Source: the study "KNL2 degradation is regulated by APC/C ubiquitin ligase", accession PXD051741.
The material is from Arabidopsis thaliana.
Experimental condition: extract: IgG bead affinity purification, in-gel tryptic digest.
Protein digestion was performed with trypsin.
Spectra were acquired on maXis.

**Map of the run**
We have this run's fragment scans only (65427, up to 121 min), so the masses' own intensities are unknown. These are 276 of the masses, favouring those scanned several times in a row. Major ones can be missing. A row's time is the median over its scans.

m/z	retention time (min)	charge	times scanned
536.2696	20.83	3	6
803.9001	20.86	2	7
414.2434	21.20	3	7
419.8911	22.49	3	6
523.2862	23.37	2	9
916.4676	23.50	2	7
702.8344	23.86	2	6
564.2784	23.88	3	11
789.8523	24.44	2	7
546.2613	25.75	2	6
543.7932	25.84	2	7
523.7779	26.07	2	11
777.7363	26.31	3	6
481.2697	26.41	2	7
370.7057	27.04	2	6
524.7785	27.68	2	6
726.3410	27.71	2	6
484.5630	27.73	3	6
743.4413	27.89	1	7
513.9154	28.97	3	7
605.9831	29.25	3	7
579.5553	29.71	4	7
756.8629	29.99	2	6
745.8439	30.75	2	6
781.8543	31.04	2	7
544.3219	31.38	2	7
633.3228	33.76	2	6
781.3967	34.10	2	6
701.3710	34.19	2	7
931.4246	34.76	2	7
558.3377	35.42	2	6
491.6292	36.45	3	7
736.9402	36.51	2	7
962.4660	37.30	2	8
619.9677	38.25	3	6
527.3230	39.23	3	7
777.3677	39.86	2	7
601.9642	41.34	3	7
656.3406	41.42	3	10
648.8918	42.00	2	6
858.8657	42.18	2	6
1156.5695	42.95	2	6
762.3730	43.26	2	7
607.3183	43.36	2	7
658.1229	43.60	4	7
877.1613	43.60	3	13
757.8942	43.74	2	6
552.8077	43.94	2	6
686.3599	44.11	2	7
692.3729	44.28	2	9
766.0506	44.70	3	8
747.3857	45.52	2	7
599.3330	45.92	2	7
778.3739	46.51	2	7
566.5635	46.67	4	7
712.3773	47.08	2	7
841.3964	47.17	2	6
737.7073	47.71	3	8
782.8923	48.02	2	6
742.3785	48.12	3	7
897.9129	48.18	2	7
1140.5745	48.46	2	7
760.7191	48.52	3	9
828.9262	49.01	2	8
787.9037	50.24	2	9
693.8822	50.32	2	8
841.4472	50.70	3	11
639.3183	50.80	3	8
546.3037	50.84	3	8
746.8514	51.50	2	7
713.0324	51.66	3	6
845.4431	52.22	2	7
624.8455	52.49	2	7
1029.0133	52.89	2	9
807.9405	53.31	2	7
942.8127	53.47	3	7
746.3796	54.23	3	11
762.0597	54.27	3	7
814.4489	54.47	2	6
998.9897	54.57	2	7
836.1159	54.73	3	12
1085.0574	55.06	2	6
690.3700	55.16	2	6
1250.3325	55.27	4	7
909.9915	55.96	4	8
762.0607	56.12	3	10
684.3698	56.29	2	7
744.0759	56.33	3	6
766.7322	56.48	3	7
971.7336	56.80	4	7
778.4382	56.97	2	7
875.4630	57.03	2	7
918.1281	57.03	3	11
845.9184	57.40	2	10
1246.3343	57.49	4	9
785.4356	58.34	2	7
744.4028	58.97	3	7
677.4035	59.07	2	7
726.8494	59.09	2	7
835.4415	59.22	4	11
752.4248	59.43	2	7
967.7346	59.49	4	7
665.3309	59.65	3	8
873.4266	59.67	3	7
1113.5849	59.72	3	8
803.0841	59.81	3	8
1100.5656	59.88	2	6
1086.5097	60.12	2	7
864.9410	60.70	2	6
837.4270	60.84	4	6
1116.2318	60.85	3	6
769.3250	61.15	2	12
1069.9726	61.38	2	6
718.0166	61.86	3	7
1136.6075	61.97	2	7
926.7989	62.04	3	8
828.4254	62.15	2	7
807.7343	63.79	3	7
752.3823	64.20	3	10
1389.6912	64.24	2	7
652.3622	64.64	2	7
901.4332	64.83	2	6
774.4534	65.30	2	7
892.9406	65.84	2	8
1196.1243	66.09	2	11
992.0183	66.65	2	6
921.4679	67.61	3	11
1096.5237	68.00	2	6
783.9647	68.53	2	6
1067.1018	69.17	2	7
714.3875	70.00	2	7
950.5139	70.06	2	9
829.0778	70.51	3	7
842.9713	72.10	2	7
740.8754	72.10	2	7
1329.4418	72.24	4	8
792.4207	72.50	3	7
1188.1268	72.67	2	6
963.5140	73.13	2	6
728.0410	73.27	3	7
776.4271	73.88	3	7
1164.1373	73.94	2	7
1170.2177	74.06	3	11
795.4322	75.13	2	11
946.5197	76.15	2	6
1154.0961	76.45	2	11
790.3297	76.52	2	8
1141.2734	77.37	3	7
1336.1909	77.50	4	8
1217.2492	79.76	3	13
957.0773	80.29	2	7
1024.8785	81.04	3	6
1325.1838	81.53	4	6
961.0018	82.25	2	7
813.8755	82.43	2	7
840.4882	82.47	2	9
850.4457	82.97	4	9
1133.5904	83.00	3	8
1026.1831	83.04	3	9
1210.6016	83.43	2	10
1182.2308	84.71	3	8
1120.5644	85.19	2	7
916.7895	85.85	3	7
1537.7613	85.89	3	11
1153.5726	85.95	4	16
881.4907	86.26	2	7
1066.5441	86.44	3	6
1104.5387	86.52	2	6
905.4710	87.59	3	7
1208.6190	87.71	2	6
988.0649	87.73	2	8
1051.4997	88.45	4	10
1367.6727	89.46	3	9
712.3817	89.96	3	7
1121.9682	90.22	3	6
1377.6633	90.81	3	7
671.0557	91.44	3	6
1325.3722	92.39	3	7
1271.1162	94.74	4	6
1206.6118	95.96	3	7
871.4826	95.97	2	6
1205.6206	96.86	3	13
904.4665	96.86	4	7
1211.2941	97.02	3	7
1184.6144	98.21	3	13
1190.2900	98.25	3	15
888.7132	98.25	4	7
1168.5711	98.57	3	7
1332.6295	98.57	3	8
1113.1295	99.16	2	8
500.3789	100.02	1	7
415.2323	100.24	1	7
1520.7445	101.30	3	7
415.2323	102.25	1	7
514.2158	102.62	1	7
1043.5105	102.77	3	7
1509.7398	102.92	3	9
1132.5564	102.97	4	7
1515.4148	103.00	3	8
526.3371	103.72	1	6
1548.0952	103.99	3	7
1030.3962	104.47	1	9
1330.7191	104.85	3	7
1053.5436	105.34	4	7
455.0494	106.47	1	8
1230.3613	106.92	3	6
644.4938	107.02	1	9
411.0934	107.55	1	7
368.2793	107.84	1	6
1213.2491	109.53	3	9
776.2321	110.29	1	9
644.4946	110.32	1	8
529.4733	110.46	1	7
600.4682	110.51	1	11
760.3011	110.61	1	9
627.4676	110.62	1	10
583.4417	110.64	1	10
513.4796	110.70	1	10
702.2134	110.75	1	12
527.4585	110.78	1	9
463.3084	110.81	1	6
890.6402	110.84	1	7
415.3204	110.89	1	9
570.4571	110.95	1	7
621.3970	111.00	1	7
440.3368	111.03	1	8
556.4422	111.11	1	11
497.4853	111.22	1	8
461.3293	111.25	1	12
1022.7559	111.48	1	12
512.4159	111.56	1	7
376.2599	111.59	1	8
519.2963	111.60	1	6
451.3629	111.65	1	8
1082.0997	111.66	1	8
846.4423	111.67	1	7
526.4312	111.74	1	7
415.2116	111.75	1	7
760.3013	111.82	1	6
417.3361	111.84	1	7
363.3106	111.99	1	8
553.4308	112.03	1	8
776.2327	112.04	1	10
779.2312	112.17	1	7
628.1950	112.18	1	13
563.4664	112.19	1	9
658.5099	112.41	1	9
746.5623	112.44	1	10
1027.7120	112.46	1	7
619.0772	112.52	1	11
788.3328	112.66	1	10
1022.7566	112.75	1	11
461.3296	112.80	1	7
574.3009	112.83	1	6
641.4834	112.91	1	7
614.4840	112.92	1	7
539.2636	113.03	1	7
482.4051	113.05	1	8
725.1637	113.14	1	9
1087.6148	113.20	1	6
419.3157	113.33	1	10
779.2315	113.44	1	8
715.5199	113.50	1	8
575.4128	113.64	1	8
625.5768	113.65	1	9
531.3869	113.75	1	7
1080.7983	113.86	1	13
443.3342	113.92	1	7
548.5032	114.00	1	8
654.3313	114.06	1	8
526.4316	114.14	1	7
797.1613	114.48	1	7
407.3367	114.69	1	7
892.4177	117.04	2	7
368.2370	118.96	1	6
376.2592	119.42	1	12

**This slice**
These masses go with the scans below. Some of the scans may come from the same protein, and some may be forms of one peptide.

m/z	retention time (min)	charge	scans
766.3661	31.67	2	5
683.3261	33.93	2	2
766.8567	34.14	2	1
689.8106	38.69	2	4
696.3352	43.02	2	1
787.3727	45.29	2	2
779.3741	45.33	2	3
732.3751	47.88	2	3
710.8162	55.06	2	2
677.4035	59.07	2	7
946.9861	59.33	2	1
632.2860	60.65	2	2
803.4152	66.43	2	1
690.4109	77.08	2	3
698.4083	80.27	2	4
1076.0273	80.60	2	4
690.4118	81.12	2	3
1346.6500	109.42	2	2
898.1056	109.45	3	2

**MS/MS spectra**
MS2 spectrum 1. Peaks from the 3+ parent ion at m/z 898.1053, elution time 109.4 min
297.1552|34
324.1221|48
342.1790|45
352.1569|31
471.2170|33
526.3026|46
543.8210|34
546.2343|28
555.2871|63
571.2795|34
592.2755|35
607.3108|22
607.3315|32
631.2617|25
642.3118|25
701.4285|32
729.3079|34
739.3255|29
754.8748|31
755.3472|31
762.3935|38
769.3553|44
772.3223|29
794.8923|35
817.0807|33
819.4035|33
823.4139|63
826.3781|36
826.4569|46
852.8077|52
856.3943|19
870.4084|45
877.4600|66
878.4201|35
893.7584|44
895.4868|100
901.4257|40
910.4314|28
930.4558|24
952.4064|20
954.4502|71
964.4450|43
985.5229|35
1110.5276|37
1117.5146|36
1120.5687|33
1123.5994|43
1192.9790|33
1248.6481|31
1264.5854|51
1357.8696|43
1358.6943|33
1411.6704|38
Interpretation: MDVVFYTLQLAFFYMDFDLVSK
ID confidence: 90%
Protein: 26S proteasome non-ATPase regulatory subunit 6 homolog (RPN7, Q93Y35)
Fragment ions:
y7: 823.4139
y8: 954.4502
y9: 1117.5146
y10: 1264.5854
y11: 1411.6704
b5: 592.2755
b6: 755.3472
b7: 856.3943
y15-NH3^2: 910.4314

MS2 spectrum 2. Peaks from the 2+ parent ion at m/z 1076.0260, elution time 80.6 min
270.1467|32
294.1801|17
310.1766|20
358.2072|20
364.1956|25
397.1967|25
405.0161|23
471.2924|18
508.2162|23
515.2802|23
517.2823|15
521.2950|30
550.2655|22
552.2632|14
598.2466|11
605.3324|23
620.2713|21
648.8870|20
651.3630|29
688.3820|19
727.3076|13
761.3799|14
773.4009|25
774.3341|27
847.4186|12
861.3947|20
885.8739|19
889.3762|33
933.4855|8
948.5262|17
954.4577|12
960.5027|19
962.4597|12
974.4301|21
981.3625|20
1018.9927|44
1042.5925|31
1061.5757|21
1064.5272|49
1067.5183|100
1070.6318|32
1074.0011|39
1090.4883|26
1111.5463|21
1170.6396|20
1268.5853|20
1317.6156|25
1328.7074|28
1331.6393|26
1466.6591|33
Interpretation: IPFLSEFLNSLYEC[Carbamidomethyl]QYK
ID confidence: 90%
Protein: 26S proteasome non-ATPase regulatory subunit 6 homolog (RPN7, Q93Y35)
Fragment ions:
y2: 310.1766
y5: 727.3076
y8: 1090.4883
y10: 1317.6156
b4: 471.2924
b9: 1061.5757
prec-NH3^2: 1067.5183

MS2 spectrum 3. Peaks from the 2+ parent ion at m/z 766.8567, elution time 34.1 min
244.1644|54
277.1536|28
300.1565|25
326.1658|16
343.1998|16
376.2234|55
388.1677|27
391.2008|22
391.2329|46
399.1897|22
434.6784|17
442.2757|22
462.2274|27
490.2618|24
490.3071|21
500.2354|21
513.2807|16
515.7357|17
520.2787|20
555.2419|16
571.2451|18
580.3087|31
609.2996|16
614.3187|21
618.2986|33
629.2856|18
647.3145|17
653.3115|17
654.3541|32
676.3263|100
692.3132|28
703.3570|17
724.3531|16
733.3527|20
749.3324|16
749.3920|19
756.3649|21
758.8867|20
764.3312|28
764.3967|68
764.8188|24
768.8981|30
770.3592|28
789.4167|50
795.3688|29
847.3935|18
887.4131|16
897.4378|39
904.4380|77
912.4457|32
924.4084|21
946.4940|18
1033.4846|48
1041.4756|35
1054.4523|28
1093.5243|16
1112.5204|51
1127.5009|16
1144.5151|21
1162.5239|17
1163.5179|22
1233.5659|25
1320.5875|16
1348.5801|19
Interpretation: IADAEEN[Deamidated]LGESEVR
ID confidence: 99%
Protein: 26S proteasome non-ATPase regulatory subunit 6 homolog (RPN7, Q93Y35)
Fragment ions:
y4: 490.2618
y6: 676.3263
y7: 789.4167
y8: 904.4380
y9: 1033.4846
y10: 1162.5239
y11: 1233.5659
y12: 1348.5801
b3: 300.1565
b5: 500.2354
b6: 629.2856
y8-NH3: 887.4131
y10-H2O: 1144.5151
y10 13C: 1163.5179

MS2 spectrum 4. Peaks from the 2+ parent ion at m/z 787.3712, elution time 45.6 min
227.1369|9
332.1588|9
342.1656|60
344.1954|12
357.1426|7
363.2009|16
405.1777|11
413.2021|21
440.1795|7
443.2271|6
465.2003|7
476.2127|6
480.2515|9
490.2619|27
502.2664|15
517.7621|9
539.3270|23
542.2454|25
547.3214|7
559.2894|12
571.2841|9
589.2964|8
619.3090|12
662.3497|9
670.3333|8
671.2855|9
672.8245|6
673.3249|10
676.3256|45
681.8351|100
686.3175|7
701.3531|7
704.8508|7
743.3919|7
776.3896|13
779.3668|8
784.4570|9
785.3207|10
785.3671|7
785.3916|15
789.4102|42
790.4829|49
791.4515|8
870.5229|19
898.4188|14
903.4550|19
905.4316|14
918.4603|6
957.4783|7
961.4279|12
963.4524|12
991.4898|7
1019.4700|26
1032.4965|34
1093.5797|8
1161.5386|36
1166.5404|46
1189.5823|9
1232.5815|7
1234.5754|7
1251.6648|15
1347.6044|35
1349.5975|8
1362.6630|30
Relative to scan 3, the neutral mass is about 41.03 Da heavier. The peaks in common include that scan's y4, y6 and y7.
Interpretation: [Acetyl]-IADAEENLGESEVR
ID confidence: 85%
Protein: 26S proteasome non-ATPase regulatory subunit 6 homolog (RPN7, Q93Y35)
Fragment ions:
y4: 490.2619
y5: 619.3090
y6: 676.3256
y7: 789.4102
y8: 903.4550
y9: 1032.4965
y10: 1161.5386
y11: 1232.5815
y12: 1347.6044
b2: 227.1369
b3: 342.1656
b4: 413.2021
b5: 542.2454
b6: 671.2855
b8: 898.4188
y8-H2O^2: 443.2271

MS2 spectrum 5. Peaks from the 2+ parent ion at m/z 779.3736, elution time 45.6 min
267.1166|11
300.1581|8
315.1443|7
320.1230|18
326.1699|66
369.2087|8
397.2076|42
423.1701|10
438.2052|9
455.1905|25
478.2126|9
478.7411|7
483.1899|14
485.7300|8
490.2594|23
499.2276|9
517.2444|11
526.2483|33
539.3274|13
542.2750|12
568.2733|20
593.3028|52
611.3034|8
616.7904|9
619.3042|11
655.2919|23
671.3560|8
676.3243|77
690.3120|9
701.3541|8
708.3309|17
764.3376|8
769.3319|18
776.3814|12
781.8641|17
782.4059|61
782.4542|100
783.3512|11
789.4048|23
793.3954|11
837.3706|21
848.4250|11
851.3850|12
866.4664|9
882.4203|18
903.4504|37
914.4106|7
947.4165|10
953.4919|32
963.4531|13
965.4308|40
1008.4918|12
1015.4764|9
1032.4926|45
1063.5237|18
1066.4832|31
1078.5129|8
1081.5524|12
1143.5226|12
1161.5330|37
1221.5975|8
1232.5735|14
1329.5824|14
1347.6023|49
Compared with scan 4, the neutral mass is about 16.00 Da lighter. The peaks in common include scan 4's y5, y6, y7, y8, y9, y10, y11 and y12. Shifted by that mass: scan 4's b3 to 326.1699, b4 to 397.2076, b5 to 526.2483, b6 to 655.2919, b8 to 882.4203.
Interpretation: [Delta:H(2)C(2)]-IADAEENLGESEVR
ID confidence: 90%
Protein: 26S proteasome non-ATPase regulatory subunit 6 homolog (RPN7, Q93Y35)
Fragment ions:
y4: 490.2594
y5: 619.3042
y6: 676.3243
y7: 789.4048
y8: 903.4504
y9: 1032.4926
y10: 1161.5330
y11: 1232.5735
y11^2: 616.7904
y12: 1347.6023
b3: 326.1699
b4: 397.2076
b5: 526.2483
b6: 655.2919
b7: 769.3319
b8: 882.4203
y9-NH3: 1015.4764
y10-H2O: 1143.5226
y12-H2O: 1329.5824

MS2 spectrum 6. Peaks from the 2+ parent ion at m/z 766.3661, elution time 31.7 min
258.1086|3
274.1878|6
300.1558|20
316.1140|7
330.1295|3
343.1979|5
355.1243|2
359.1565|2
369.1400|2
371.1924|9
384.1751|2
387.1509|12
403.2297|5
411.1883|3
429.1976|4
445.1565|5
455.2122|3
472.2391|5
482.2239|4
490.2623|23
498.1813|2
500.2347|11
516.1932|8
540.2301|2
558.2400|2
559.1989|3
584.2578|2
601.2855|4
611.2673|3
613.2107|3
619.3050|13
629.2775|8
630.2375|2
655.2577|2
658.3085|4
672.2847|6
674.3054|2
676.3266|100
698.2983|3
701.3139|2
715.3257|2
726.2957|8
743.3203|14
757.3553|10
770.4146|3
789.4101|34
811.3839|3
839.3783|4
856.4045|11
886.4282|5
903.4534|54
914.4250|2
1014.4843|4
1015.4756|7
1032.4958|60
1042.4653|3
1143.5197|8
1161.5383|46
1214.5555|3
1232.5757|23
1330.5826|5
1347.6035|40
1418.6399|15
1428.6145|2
Compared with scan 3, the neutral mass is about 0.98 Da lighter. The peaks in common include that scan's b3, b5, b6, y4, y6 and y7. Moved by the same mass: that scan's y8 to 903.4534, y9 to 1032.4958, y10 to 1161.5383, y11 to 1232.5757, y12 to 1347.6035.
Interpretation: IADAEENLGESEVR
ID confidence: 99%
Protein: 26S proteasome non-ATPase regulatory subunit 6 homolog (RPN7, Q93Y35)
Fragment ions:
y2: 274.1878
y3: 403.2297
y4: 490.2623
y5: 619.3050
y6: 676.3266
y7: 789.4101
y8: 903.4534
y9: 1032.4958
y10: 1161.5383
y11: 1232.5757
y12: 1347.6035
y12^2: 674.3054
y13: 1418.6399
b3: 300.1558
b4: 371.1924
b5: 500.2347
b6: 629.2775
b7: 743.3203
b8: 856.4045
b10: 1042.4653
y8-NH3: 886.4282
y9-H2O: 1014.4843
y9-NH3: 1015.4756
y10-H2O: 1143.5197
y11-H2O: 1214.5555
y12-NH3: 1330.5826
y13-NH3^2: 701.3139
b5-H2O: 482.2239
b6-H2O: 611.2673
b7-NH3: 726.2957
b8-NH3: 839.3783
a4: 343.1979
a5: 472.2391
a6: 601.2855
a7: 715.3257
prec-H2O^2: 757.3553
ADA internal: 258.1086
DAE internal: 316.1140
AEE internal: 330.1295
ADAE internal: 387.1509
DAEE internal: 445.1565

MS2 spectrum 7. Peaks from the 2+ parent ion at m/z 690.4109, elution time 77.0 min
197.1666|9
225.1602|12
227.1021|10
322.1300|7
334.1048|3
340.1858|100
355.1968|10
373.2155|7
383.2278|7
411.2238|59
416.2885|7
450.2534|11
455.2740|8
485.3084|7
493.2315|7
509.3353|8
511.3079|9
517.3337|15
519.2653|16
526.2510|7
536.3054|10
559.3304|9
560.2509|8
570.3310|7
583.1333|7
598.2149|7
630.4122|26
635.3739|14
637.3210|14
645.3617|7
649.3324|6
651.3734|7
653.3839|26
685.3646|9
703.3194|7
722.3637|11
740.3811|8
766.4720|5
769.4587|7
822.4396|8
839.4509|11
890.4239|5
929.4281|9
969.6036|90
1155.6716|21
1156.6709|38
Interpretation: [Delta:H(2)C(2)]-VVDAPEILTVLGK
ID confidence: 90%
Protein: 26S proteasome non-ATPase regulatory subunit 6 homolog (RPN7, Q93Y35)
Fragment ions:
y4: 416.2885
y5: 517.3337
y6: 630.4122
y9: 969.6036
y9^2: 485.3084
y11: 1155.6716
b2: 225.1602
b3: 340.1858
b4: 411.2238
b6: 637.3210
a2: 197.1666
a4: 383.2278
PE internal: 227.1021
PEILTV internal: 653.3839

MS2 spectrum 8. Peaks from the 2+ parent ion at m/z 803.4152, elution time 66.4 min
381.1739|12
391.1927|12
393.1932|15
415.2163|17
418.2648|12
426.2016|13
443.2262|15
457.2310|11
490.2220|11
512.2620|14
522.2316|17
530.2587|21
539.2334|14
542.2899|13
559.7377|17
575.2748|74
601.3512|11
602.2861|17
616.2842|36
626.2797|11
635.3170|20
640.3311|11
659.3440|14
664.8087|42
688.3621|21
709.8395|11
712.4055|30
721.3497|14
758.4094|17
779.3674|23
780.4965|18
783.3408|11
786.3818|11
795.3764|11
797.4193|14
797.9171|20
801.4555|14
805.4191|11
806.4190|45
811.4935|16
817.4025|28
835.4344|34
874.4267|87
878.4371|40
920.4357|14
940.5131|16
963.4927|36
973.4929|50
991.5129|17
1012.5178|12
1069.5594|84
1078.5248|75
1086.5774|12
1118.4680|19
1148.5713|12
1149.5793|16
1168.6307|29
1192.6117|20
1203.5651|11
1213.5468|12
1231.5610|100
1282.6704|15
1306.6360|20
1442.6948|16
Interpretation: SVLDLDQSLLESMR
ID confidence: 99%
Protein: 26S proteasome non-ATPase regulatory subunit 6 homolog (RPN7, Q93Y35)
Fragment ions:
y3: 393.1932
y4: 522.2316
y5: 635.3170
y7: 835.4344
y8: 963.4927
y9: 1078.5248
y11: 1306.6360
b4: 415.2163
b12-H2O: 1282.6704

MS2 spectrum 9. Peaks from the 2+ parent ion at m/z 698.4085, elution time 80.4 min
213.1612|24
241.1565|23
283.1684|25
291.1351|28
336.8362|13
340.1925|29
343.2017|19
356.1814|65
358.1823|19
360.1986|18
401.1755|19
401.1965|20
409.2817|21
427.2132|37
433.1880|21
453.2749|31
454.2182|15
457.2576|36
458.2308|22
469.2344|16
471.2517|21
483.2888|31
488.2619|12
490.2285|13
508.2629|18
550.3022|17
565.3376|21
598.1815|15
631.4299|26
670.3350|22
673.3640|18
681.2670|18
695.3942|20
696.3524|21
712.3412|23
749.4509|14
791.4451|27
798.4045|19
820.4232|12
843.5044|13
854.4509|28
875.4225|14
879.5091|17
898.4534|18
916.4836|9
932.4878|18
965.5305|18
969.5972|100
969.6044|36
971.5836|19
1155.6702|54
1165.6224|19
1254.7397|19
Interpretation: [Acetyl]-VVDAPEILTVLGK
ID confidence: 40%
Protein: 26S proteasome non-ATPase regulatory subunit 6 homolog (RPN7, Q93Y35), if the peptide is right
Fragment ions:
y9: 969.5972
y11: 1155.6702
y12: 1254.7397
b2: 241.1565
b3: 356.1814
b4: 427.2132
a2: 213.1612
PEIL internal: 453.2749

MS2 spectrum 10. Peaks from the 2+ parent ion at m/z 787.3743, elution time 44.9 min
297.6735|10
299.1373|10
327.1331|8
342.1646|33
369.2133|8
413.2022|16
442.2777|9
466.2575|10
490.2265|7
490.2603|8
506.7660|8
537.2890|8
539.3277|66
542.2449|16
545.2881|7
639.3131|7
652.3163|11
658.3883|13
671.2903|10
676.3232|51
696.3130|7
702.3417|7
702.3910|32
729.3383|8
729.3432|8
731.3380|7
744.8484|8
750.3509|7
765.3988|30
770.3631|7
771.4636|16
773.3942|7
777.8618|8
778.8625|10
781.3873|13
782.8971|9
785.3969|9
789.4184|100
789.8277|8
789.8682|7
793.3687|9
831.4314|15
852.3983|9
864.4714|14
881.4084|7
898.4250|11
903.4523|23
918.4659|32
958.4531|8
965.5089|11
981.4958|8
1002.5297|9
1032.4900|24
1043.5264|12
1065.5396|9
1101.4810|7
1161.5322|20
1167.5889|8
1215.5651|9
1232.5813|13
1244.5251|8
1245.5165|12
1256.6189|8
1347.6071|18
The same precursor as scan 4. Recurring here: that scan's y4, y6, y7, y8, y9, y10, y11 and y12.
Interpretation: [Acetyl]-IADAEENLGESEVR
ID confidence: 90%
Protein: 26S proteasome non-ATPase regulatory subunit 6 homolog (RPN7, Q93Y35)
Fragment ions:
y4: 490.2603
y6: 676.3232
y7: 789.4184
y8: 903.4523
y9: 1032.4900
y10: 1161.5322
y11: 1232.5813
y12: 1347.6071
b3: 342.1646
b4: 413.2022
b5: 542.2449
b6: 671.2903
b8: 898.4250
y11-NH3: 1215.5651
prec-NH3^2: 778.8625

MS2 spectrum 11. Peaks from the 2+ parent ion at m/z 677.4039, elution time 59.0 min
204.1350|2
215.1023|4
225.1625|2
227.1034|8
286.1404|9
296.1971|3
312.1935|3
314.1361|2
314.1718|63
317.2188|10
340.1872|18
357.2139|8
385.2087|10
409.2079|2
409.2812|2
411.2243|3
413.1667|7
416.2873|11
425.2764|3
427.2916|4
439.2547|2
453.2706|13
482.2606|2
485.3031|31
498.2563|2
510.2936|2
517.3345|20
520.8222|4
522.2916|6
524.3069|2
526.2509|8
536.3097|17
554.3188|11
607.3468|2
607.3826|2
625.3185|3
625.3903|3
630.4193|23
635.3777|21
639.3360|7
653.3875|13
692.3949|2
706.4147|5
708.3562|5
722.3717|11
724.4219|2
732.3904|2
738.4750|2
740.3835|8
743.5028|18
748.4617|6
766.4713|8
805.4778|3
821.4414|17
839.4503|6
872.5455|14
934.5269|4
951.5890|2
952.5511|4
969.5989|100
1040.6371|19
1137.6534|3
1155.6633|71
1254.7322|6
Against scan 7, the neutral mass is about 26.01 Da lighter. Recurring here: that scan's y4, y5, y6, y9, y9^2 and y11. Moved by the same mass: that scan's b3 to 314.1718, b4 to 385.2087.
Interpretation: VVDAPEILTVLGK
ID confidence: 99%
Protein: 26S proteasome non-ATPase regulatory subunit 6 homolog (RPN7, Q93Y35)
Fragment ions:
y2: 204.1350
y3: 317.2188
y4: 416.2873
y5: 517.3345
y6: 630.4193
y7: 743.5028
y8: 872.5455
y9: 969.5989
y9^2: 485.3031
y10: 1040.6371
y10^2: 520.8222
y11: 1155.6633
y12: 1254.7322
b3: 314.1718
b4: 385.2087
b5: 482.2606
y9-H2O: 951.5890
y11-H2O: 1137.6534
a4: 357.2139
VD internal: 215.1023
PE internal: 227.1034
VDA internal: 286.1404
PEI internal: 340.1872
APEI internal: 411.2243
DAPE internal: 413.1667
ILTV internal: 427.2916
PEIL internal: 453.2706
PEILT internal: 554.3188
PEILTV internal: 653.3875

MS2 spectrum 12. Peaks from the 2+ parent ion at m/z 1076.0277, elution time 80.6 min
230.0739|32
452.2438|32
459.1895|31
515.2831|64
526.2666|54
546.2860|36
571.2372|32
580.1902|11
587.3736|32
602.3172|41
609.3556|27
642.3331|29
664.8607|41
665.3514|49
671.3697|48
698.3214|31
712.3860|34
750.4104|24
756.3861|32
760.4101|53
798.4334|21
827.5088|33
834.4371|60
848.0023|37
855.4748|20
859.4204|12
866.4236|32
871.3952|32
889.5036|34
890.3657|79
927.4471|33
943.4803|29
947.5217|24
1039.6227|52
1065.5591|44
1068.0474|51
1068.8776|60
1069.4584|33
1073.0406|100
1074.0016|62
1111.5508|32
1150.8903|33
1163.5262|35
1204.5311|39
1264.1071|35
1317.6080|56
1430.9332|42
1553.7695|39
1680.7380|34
Interpretation: IPFLSEFLNSLYEC[Carbamidomethyl]QYK
ID confidence: 90%
Protein: 26S proteasome non-ATPase regulatory subunit 6 homolog (RPN7, Q93Y35)
Fragment ions:
y6: 890.3657
y9: 1204.5311
y10: 1317.6080
y13: 1680.7380
b7: 834.4371
b8: 947.5217
b13: 1553.7695

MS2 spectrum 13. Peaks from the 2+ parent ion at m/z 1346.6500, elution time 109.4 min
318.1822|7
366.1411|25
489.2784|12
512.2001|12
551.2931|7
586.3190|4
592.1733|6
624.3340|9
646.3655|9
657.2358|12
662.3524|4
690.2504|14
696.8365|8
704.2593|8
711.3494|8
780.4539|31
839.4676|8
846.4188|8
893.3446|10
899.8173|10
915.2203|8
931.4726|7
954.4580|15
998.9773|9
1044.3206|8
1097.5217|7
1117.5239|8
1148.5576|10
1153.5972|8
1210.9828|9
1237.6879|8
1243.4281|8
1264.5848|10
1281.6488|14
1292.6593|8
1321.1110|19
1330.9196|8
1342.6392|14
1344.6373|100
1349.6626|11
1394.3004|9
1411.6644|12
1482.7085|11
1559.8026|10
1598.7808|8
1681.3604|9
Same neutral mass as scan 1, in a different charge state and at about the same time. The peaks in common include scan 1's y8, y9, y10 and y11.
Interpretation: MDVVFYTLQLAFFYMDFDLVSK
ID confidence: 90%
Protein: 26S proteasome non-ATPase regulatory subunit 6 homolog (RPN7, Q93Y35)
Fragment ions:
y8: 954.4580
y9: 1117.5239
y10: 1264.5848
y11: 1411.6644
y12: 1482.7085
b9: 1097.5217
b11: 1281.6488

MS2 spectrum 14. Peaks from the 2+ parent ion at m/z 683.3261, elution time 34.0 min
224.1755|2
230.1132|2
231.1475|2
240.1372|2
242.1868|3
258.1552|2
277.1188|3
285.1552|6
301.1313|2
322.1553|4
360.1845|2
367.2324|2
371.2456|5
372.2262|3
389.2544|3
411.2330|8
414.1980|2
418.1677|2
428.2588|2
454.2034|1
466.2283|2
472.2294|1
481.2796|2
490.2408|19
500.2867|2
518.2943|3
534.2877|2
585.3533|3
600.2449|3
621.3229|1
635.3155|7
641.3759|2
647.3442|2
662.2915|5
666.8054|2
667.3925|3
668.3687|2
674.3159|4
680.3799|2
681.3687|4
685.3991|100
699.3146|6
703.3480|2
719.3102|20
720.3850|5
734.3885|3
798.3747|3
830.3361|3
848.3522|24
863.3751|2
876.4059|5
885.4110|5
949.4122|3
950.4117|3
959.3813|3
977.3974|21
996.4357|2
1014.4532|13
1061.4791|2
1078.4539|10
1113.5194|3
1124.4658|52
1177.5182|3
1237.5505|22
Interpretation: KLFEEGGDWER
ID confidence: 99%
Protein: 26S proteasome non-ATPase regulatory subunit 6 homolog (RPN7, Q93Y35)
Fragment ions:
y3: 490.2408
y5: 662.2915
y6: 719.3102
y7: 848.3522
y8: 977.3974
y9: 1124.4658
y10: 1237.5505
b2: 242.1868
b3: 389.2544
b4: 518.2943
b5: 647.3442
b8: 876.4059
y3-H2O: 472.2294
y7-H2O: 830.3361
y8-H2O: 959.3813
b2-H2O: 224.1755
b3-H2O: 371.2456
b3-NH3: 372.2262
b4-H2O: 500.2867
prec-H2O^2: 674.3159
FE internal: 277.1188
Looks chimeric with: NAVESYVYDM[Oxidation]R (2+), giving b3 285.1552, y2 322.1553, b4 414.1980, y4 600.2449, y5 699.3146, y7 949.4122, y8 1078.4539, y9 1177.5182

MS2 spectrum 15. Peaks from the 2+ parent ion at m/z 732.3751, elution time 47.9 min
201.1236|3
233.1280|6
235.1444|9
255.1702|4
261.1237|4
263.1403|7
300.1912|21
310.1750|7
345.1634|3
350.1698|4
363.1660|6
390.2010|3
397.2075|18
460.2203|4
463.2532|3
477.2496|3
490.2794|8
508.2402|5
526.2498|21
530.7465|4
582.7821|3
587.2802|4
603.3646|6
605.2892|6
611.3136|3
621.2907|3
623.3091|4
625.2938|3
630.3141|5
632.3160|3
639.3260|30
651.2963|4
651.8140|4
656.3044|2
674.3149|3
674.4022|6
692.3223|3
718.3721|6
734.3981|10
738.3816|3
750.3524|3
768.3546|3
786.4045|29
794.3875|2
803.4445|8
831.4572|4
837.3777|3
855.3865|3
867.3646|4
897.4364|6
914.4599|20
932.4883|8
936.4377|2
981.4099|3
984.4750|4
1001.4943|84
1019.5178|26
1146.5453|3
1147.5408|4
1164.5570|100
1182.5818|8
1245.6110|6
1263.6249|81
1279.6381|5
Interpretation: TVVYSQFLESYK
ID confidence: 99%
Protein: 26S proteasome non-ATPase regulatory subunit 6 homolog (RPN7, Q93Y35)
Fragment ions:
y2: 310.1750
y3: 397.2075
y4: 526.2498
y6: 786.4045
y7: 914.4599
y8: 1001.4943
y9: 1164.5570
y9^2: 582.7821
y10: 1263.6249
y10^2: 632.3160
b2: 201.1236
b3: 300.1912
b4: 463.2532
y4-H2O: 508.2402
y7-NH3: 897.4364
y8-NH3: 984.4750
y9-H2O: 1146.5453
y10-H2O: 1245.6110
y10-H2O^2: 623.3091
VY-CO internal: 235.1444
VY internal: 263.1403
VYS internal: 350.1698
SQF internal: 363.1660
FLE internal: 390.2010

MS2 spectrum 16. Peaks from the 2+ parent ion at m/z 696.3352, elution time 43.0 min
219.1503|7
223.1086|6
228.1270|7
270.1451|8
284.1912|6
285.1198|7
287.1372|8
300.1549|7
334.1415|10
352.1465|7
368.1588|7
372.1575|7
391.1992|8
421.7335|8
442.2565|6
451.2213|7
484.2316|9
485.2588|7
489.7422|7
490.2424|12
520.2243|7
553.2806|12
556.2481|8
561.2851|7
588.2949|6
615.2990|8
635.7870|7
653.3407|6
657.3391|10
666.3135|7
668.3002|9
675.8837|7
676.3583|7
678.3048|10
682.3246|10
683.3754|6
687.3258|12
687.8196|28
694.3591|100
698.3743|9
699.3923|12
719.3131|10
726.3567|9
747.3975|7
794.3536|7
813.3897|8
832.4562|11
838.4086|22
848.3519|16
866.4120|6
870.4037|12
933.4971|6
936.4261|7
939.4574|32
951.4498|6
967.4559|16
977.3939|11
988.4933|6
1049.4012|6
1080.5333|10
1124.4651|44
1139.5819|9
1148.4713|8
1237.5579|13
Against scan 14, the neutral mass is about 26.02 Da heavier. Shared peaks include that scan's y3, y6, y7, y8, y9 and y10.
Interpretation: [Delta:H(2)C(2)]-KLFEEGGDWER
ID confidence: 65%
Protein: 26S proteasome non-ATPase regulatory subunit 6 homolog (RPN7, Q93Y35), if the peptide is right
Fragment ions:
y3: 490.2424
y6: 719.3131
y7: 848.3519
y8: 977.3939
y9: 1124.4651
y10: 1237.5579
y2-NH3: 287.1372
prec-H2O^2: 687.3258
prec-NH3^2: 687.8196

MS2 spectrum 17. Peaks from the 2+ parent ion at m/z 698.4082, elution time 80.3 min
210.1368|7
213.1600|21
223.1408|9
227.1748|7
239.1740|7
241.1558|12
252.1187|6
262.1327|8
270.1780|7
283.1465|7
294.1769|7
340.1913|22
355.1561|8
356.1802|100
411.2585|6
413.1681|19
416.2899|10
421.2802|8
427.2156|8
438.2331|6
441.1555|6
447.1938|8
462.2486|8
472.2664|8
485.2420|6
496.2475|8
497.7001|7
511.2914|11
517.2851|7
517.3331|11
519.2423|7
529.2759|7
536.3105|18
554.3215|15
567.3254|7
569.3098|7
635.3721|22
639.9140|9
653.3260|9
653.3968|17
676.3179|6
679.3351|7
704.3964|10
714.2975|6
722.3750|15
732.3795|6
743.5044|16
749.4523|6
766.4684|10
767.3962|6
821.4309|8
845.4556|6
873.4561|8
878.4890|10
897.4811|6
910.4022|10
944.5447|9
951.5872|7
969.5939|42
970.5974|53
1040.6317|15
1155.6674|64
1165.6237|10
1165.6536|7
Against scan 11, the neutral mass is about 42.01 Da heavier. Shared peaks include scan 11's y4, y5, y7, y9, y10 and y11. Shifted by that mass: scan 11's b3 to 356.1802, b4 to 427.2156.
Interpretation: [Acetyl]-VVDAPEILTVLGK
ID confidence: 85%
Protein: 26S proteasome non-ATPase regulatory subunit 6 homolog (RPN7, Q93Y35)
Fragment ions:
y4: 416.2899
y5: 517.3331
y7: 743.5044
y9: 969.5939
y10: 1040.6317
y11: 1155.6674
b2: 241.1558
b3: 356.1802
b4: 427.2156
b6: 653.3260
y9-H2O: 951.5872
b2-H2O: 223.1408
a2: 213.1600
DAPE internal: 413.1681
PEILT internal: 554.3215

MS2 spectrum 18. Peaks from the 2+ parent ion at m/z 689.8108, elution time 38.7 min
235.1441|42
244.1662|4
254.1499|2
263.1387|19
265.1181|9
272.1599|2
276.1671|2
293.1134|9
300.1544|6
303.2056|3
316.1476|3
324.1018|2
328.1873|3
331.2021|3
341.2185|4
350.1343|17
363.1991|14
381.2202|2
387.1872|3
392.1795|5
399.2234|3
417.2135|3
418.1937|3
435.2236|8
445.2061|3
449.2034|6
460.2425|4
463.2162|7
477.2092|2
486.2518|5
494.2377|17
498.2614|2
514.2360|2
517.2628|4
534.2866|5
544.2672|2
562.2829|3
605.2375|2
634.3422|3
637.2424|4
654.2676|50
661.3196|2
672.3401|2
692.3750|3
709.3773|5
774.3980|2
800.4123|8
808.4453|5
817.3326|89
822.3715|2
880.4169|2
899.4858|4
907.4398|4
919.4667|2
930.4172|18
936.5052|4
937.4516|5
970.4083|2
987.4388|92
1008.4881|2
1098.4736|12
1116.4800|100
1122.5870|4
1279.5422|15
Interpretation: VYEGLYC[Carbamidomethyl]MSTR
ID confidence: 99%
Protein: 26S proteasome non-ATPase regulatory subunit 6 homolog (RPN7, Q93Y35)
Fragment ions:
y2: 276.1671
y3: 363.1991
y4: 494.2377
y5: 654.2676
y6: 817.3326
y7: 930.4172
y8: 987.4388
y9: 1116.4800
y10: 1279.5422
b2: 263.1387
b3: 392.1795
b4: 449.2034
b5: 562.2829
y4-NH3: 477.2092
y5-NH3: 637.2424
y8-NH3: 970.4083
y9-H2O: 1098.4736
a2: 235.1441
YE-CO internal: 265.1181
YE internal: 293.1134
EGL internal: 300.1544
YC[Carbamidomethyl] internal: 324.1018
YEG internal: 350.1343
YEGL internal: 463.2162
Looks chimeric with: GPVWQVAWAHPK (2+), giving y2 244.1662, b3 254.1499, y6 709.3773, y7 808.4453, y8 936.5052, y9 1122.5870

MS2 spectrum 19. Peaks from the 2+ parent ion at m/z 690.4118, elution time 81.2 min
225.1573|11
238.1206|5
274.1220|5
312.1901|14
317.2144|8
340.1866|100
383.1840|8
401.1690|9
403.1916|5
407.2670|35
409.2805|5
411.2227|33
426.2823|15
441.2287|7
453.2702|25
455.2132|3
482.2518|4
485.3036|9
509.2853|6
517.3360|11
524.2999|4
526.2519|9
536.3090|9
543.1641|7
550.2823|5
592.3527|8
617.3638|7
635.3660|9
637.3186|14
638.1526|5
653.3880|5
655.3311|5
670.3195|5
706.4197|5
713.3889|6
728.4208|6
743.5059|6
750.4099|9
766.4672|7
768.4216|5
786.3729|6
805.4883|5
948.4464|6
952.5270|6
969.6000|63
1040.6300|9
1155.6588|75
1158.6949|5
The same precursor as scan 7, but 4 min later. Shared peaks include scan 7's b2, b3, b4, b6, y5, y9, y9^2 and y11.
Interpretation: [Delta:H(2)C(2)]-VVDAPEILTVLGK
ID confidence: 85%
Protein: 26S proteasome non-ATPase regulatory subunit 6 homolog (RPN7, Q93Y35)
Fragment ions:
y3: 317.2144
y5: 517.3360
y7: 743.5059
y9: 969.6000
y9^2: 485.3036
y10: 1040.6300
y11: 1155.6588
b2: 225.1573
b3: 340.1866
b4: 411.2227
b6: 637.3186
b7: 750.4099
b11-H2O: 1158.6949
a3: 312.1901
PEIL internal: 453.2702
PEILTV internal: 653.3880

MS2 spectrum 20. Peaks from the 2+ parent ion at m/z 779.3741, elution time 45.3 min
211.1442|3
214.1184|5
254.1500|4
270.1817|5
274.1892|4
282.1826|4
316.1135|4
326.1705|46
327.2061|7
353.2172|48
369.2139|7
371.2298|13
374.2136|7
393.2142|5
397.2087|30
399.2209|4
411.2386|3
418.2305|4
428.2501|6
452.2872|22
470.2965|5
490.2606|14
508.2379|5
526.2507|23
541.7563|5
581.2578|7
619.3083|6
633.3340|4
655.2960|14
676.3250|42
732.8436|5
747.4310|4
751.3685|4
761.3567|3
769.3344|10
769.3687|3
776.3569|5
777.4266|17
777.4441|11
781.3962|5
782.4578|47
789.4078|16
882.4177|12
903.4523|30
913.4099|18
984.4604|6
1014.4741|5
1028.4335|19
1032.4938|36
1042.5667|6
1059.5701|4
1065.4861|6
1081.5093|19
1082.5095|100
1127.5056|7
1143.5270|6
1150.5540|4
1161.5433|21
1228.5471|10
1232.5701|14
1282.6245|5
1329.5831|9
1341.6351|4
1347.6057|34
The same precursor as scan 5 and at about the same time. Shared peaks include scan 5's y5, y6, y7, y8, y9, y10, y11 and y12.
Interpretation: [Delta:H(2)C(2)]-IADAEENLGESEVR
ID confidence: 90%
Protein: 26S proteasome non-ATPase regulatory subunit 6 homolog (RPN7, Q93Y35)
Fragment ions:
y2: 274.1892
y4: 490.2606
y5: 619.3083
y6: 676.3250
y7: 789.4078
y8: 903.4523
y9: 1032.4938
y10: 1161.5433
y11: 1232.5701
y12: 1347.6057
b2: 211.1442
b3: 326.1705
b4: 397.2087
b5: 526.2507
b6: 655.2960
b7: 769.3344
b8: 882.4177
y9-H2O: 1014.4741
y10-H2O: 1143.5270
y12-H2O: 1329.5831
b5-H2O: 508.2379
a4: 369.2139
DAE internal: 316.1135

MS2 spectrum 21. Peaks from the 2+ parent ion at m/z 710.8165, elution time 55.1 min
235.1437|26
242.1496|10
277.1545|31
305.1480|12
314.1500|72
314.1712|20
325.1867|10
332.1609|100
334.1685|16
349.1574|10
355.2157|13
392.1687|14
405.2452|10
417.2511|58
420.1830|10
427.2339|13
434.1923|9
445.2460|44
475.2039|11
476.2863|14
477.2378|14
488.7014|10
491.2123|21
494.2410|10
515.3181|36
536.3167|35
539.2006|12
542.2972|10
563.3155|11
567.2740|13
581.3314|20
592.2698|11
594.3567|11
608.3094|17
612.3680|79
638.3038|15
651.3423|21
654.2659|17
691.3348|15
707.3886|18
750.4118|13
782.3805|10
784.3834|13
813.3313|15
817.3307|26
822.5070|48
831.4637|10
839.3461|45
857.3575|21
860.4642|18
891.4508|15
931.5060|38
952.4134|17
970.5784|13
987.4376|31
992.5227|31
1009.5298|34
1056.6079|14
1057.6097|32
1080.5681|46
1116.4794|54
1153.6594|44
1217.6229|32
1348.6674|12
Interpretation: [Acetyl]-VYEGLYC[Carbamidomethyl]MSTR
ID confidence: 35%
Protein: 26S proteasome non-ATPase regulatory subunit 6 homolog (RPN7, Q93Y35), if the peptide is right
Fragment ions:
y4: 494.2410
y5: 654.2659
y6: 817.3307
y8: 987.4376
y9: 1116.4794
b2: 305.1480
b3: 434.1923
b4: 491.2123
a2: 277.1545

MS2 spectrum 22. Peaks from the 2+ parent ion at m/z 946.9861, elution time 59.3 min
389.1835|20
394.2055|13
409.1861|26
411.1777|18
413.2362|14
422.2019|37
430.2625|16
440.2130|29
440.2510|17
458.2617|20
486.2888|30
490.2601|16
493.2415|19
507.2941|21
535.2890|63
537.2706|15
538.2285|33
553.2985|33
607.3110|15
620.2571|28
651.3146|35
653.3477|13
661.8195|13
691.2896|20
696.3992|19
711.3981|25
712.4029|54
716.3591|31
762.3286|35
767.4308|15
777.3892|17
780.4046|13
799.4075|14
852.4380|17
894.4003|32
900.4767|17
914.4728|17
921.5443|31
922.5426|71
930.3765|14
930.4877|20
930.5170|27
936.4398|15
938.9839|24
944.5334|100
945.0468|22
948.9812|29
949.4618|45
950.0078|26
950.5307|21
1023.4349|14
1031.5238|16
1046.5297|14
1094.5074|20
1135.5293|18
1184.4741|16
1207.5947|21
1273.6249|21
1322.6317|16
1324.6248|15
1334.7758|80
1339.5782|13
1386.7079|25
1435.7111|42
Interpretation: IASSVLDLDQSLLESM[Oxidation]R
ID confidence: 99%
Protein: 26S proteasome non-ATPase regulatory subunit 6 homolog (RPN7, Q93Y35)
Fragment ions:
y3: 409.1861
y4: 538.2285
y5: 651.3146
y9: 1094.5074
y10: 1207.5947
y11: 1322.6317
y11^2: 661.8195
y12: 1435.7111
b5: 458.2617
b9: 914.4728
b5-H2O: 440.2510

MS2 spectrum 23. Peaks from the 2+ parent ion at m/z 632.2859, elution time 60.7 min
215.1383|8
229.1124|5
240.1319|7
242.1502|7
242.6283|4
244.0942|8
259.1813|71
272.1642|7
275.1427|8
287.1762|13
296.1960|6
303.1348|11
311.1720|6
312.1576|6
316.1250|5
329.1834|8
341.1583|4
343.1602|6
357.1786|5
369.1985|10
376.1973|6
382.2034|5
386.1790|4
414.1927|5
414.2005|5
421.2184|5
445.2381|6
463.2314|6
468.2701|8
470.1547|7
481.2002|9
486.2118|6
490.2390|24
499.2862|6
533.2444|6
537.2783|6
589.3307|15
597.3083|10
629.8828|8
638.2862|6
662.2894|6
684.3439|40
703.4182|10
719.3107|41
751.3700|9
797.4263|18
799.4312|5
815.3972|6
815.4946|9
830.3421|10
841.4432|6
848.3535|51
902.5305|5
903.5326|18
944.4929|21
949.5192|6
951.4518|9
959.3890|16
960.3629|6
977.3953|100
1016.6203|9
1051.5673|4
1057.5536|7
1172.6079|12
Compared with scan 14, this peptide measures about 102.08 Da lighter. Shared peaks include that scan's y3, y5, y6, y7 and y8. Moved by the same mass: that scan's b3 to 287.1762 (b2 here).
Interpretation: [Delta:H(2)C(2)]-LFEEGGDWER
ID confidence: 70%
Protein: 26S proteasome non-ATPase regulatory subunit 6 homolog (RPN7, Q93Y35), if the peptide is right
Fragment ions:
y3: 490.2390
y5: 662.2894
y6: 719.3107
y7: 848.3535
y8: 977.3953
b2: 287.1762
y7-H2O: 830.3421
y8-H2O: 959.3890
y8-NH3: 960.3629
a2: 259.1813
EGG internal: 244.0942

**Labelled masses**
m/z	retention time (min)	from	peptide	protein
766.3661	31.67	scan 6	IADAEENLGESEVR	RPN7
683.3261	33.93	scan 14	KLFEEGGDWER	RPN7
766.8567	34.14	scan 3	IADAEEN[Deamidated]LGESEVR	RPN7
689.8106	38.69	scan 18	VYEGLYC[Carbamidomethyl]MSTR	RPN7
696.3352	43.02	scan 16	[Delta:H(2)C(2)]-KLFEEGGDWER (uncertain)	RPN7, if the peptide is right
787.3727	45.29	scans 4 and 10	[Acetyl]-IADAEENLGESEVR	RPN7
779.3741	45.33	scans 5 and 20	[Delta:H(2)C(2)]-IADAEENLGESEVR	RPN7
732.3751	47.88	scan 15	TVVYSQFLESYK	RPN7
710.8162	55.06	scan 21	[Acetyl]-VYEGLYC[Carbamidomethyl]MSTR (only a guess)	RPN7, if the peptide is right
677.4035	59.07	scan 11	VVDAPEILTVLGK	RPN7
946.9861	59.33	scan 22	IASSVLDLDQSLLESM[Oxidation]R	RPN7
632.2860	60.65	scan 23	[Delta:H(2)C(2)]-LFEEGGDWER (uncertain)	RPN7, if the peptide is right
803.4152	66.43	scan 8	SVLDLDQSLLESMR	RPN7
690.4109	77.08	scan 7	[Delta:H(2)C(2)]-VVDAPEILTVLGK	RPN7
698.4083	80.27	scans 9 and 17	[Acetyl]-VVDAPEILTVLGK	RPN7
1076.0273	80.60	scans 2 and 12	IPFLSEFLNSLYEC[Carbamidomethyl]QYK	RPN7
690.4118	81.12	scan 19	[Delta:H(2)C(2)]-VVDAPEILTVLGK	RPN7
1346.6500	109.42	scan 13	MDVVFYTLQLAFFYMDFDLVSK	RPN7
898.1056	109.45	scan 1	MDVVFYTLQLAFFYMDFDLVSK	RPN7

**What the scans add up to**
- Scans 1, 2, 3, 4, 5, 6, 7, 8, 10, 11, 12, 13, 14, 15, 17, 18, 19, 20 and 22: 9 peptides of 26S proteasome non-ATPase regulatory subunit 6 homolog (RPN7, Q93Y35). These scans cover residues 56-72, 86-99, 136-157, 164-174, 180-190, 238-267 and 299-310 of its 387 residues. Scans 9, 16, 21 and 23 may belong here too.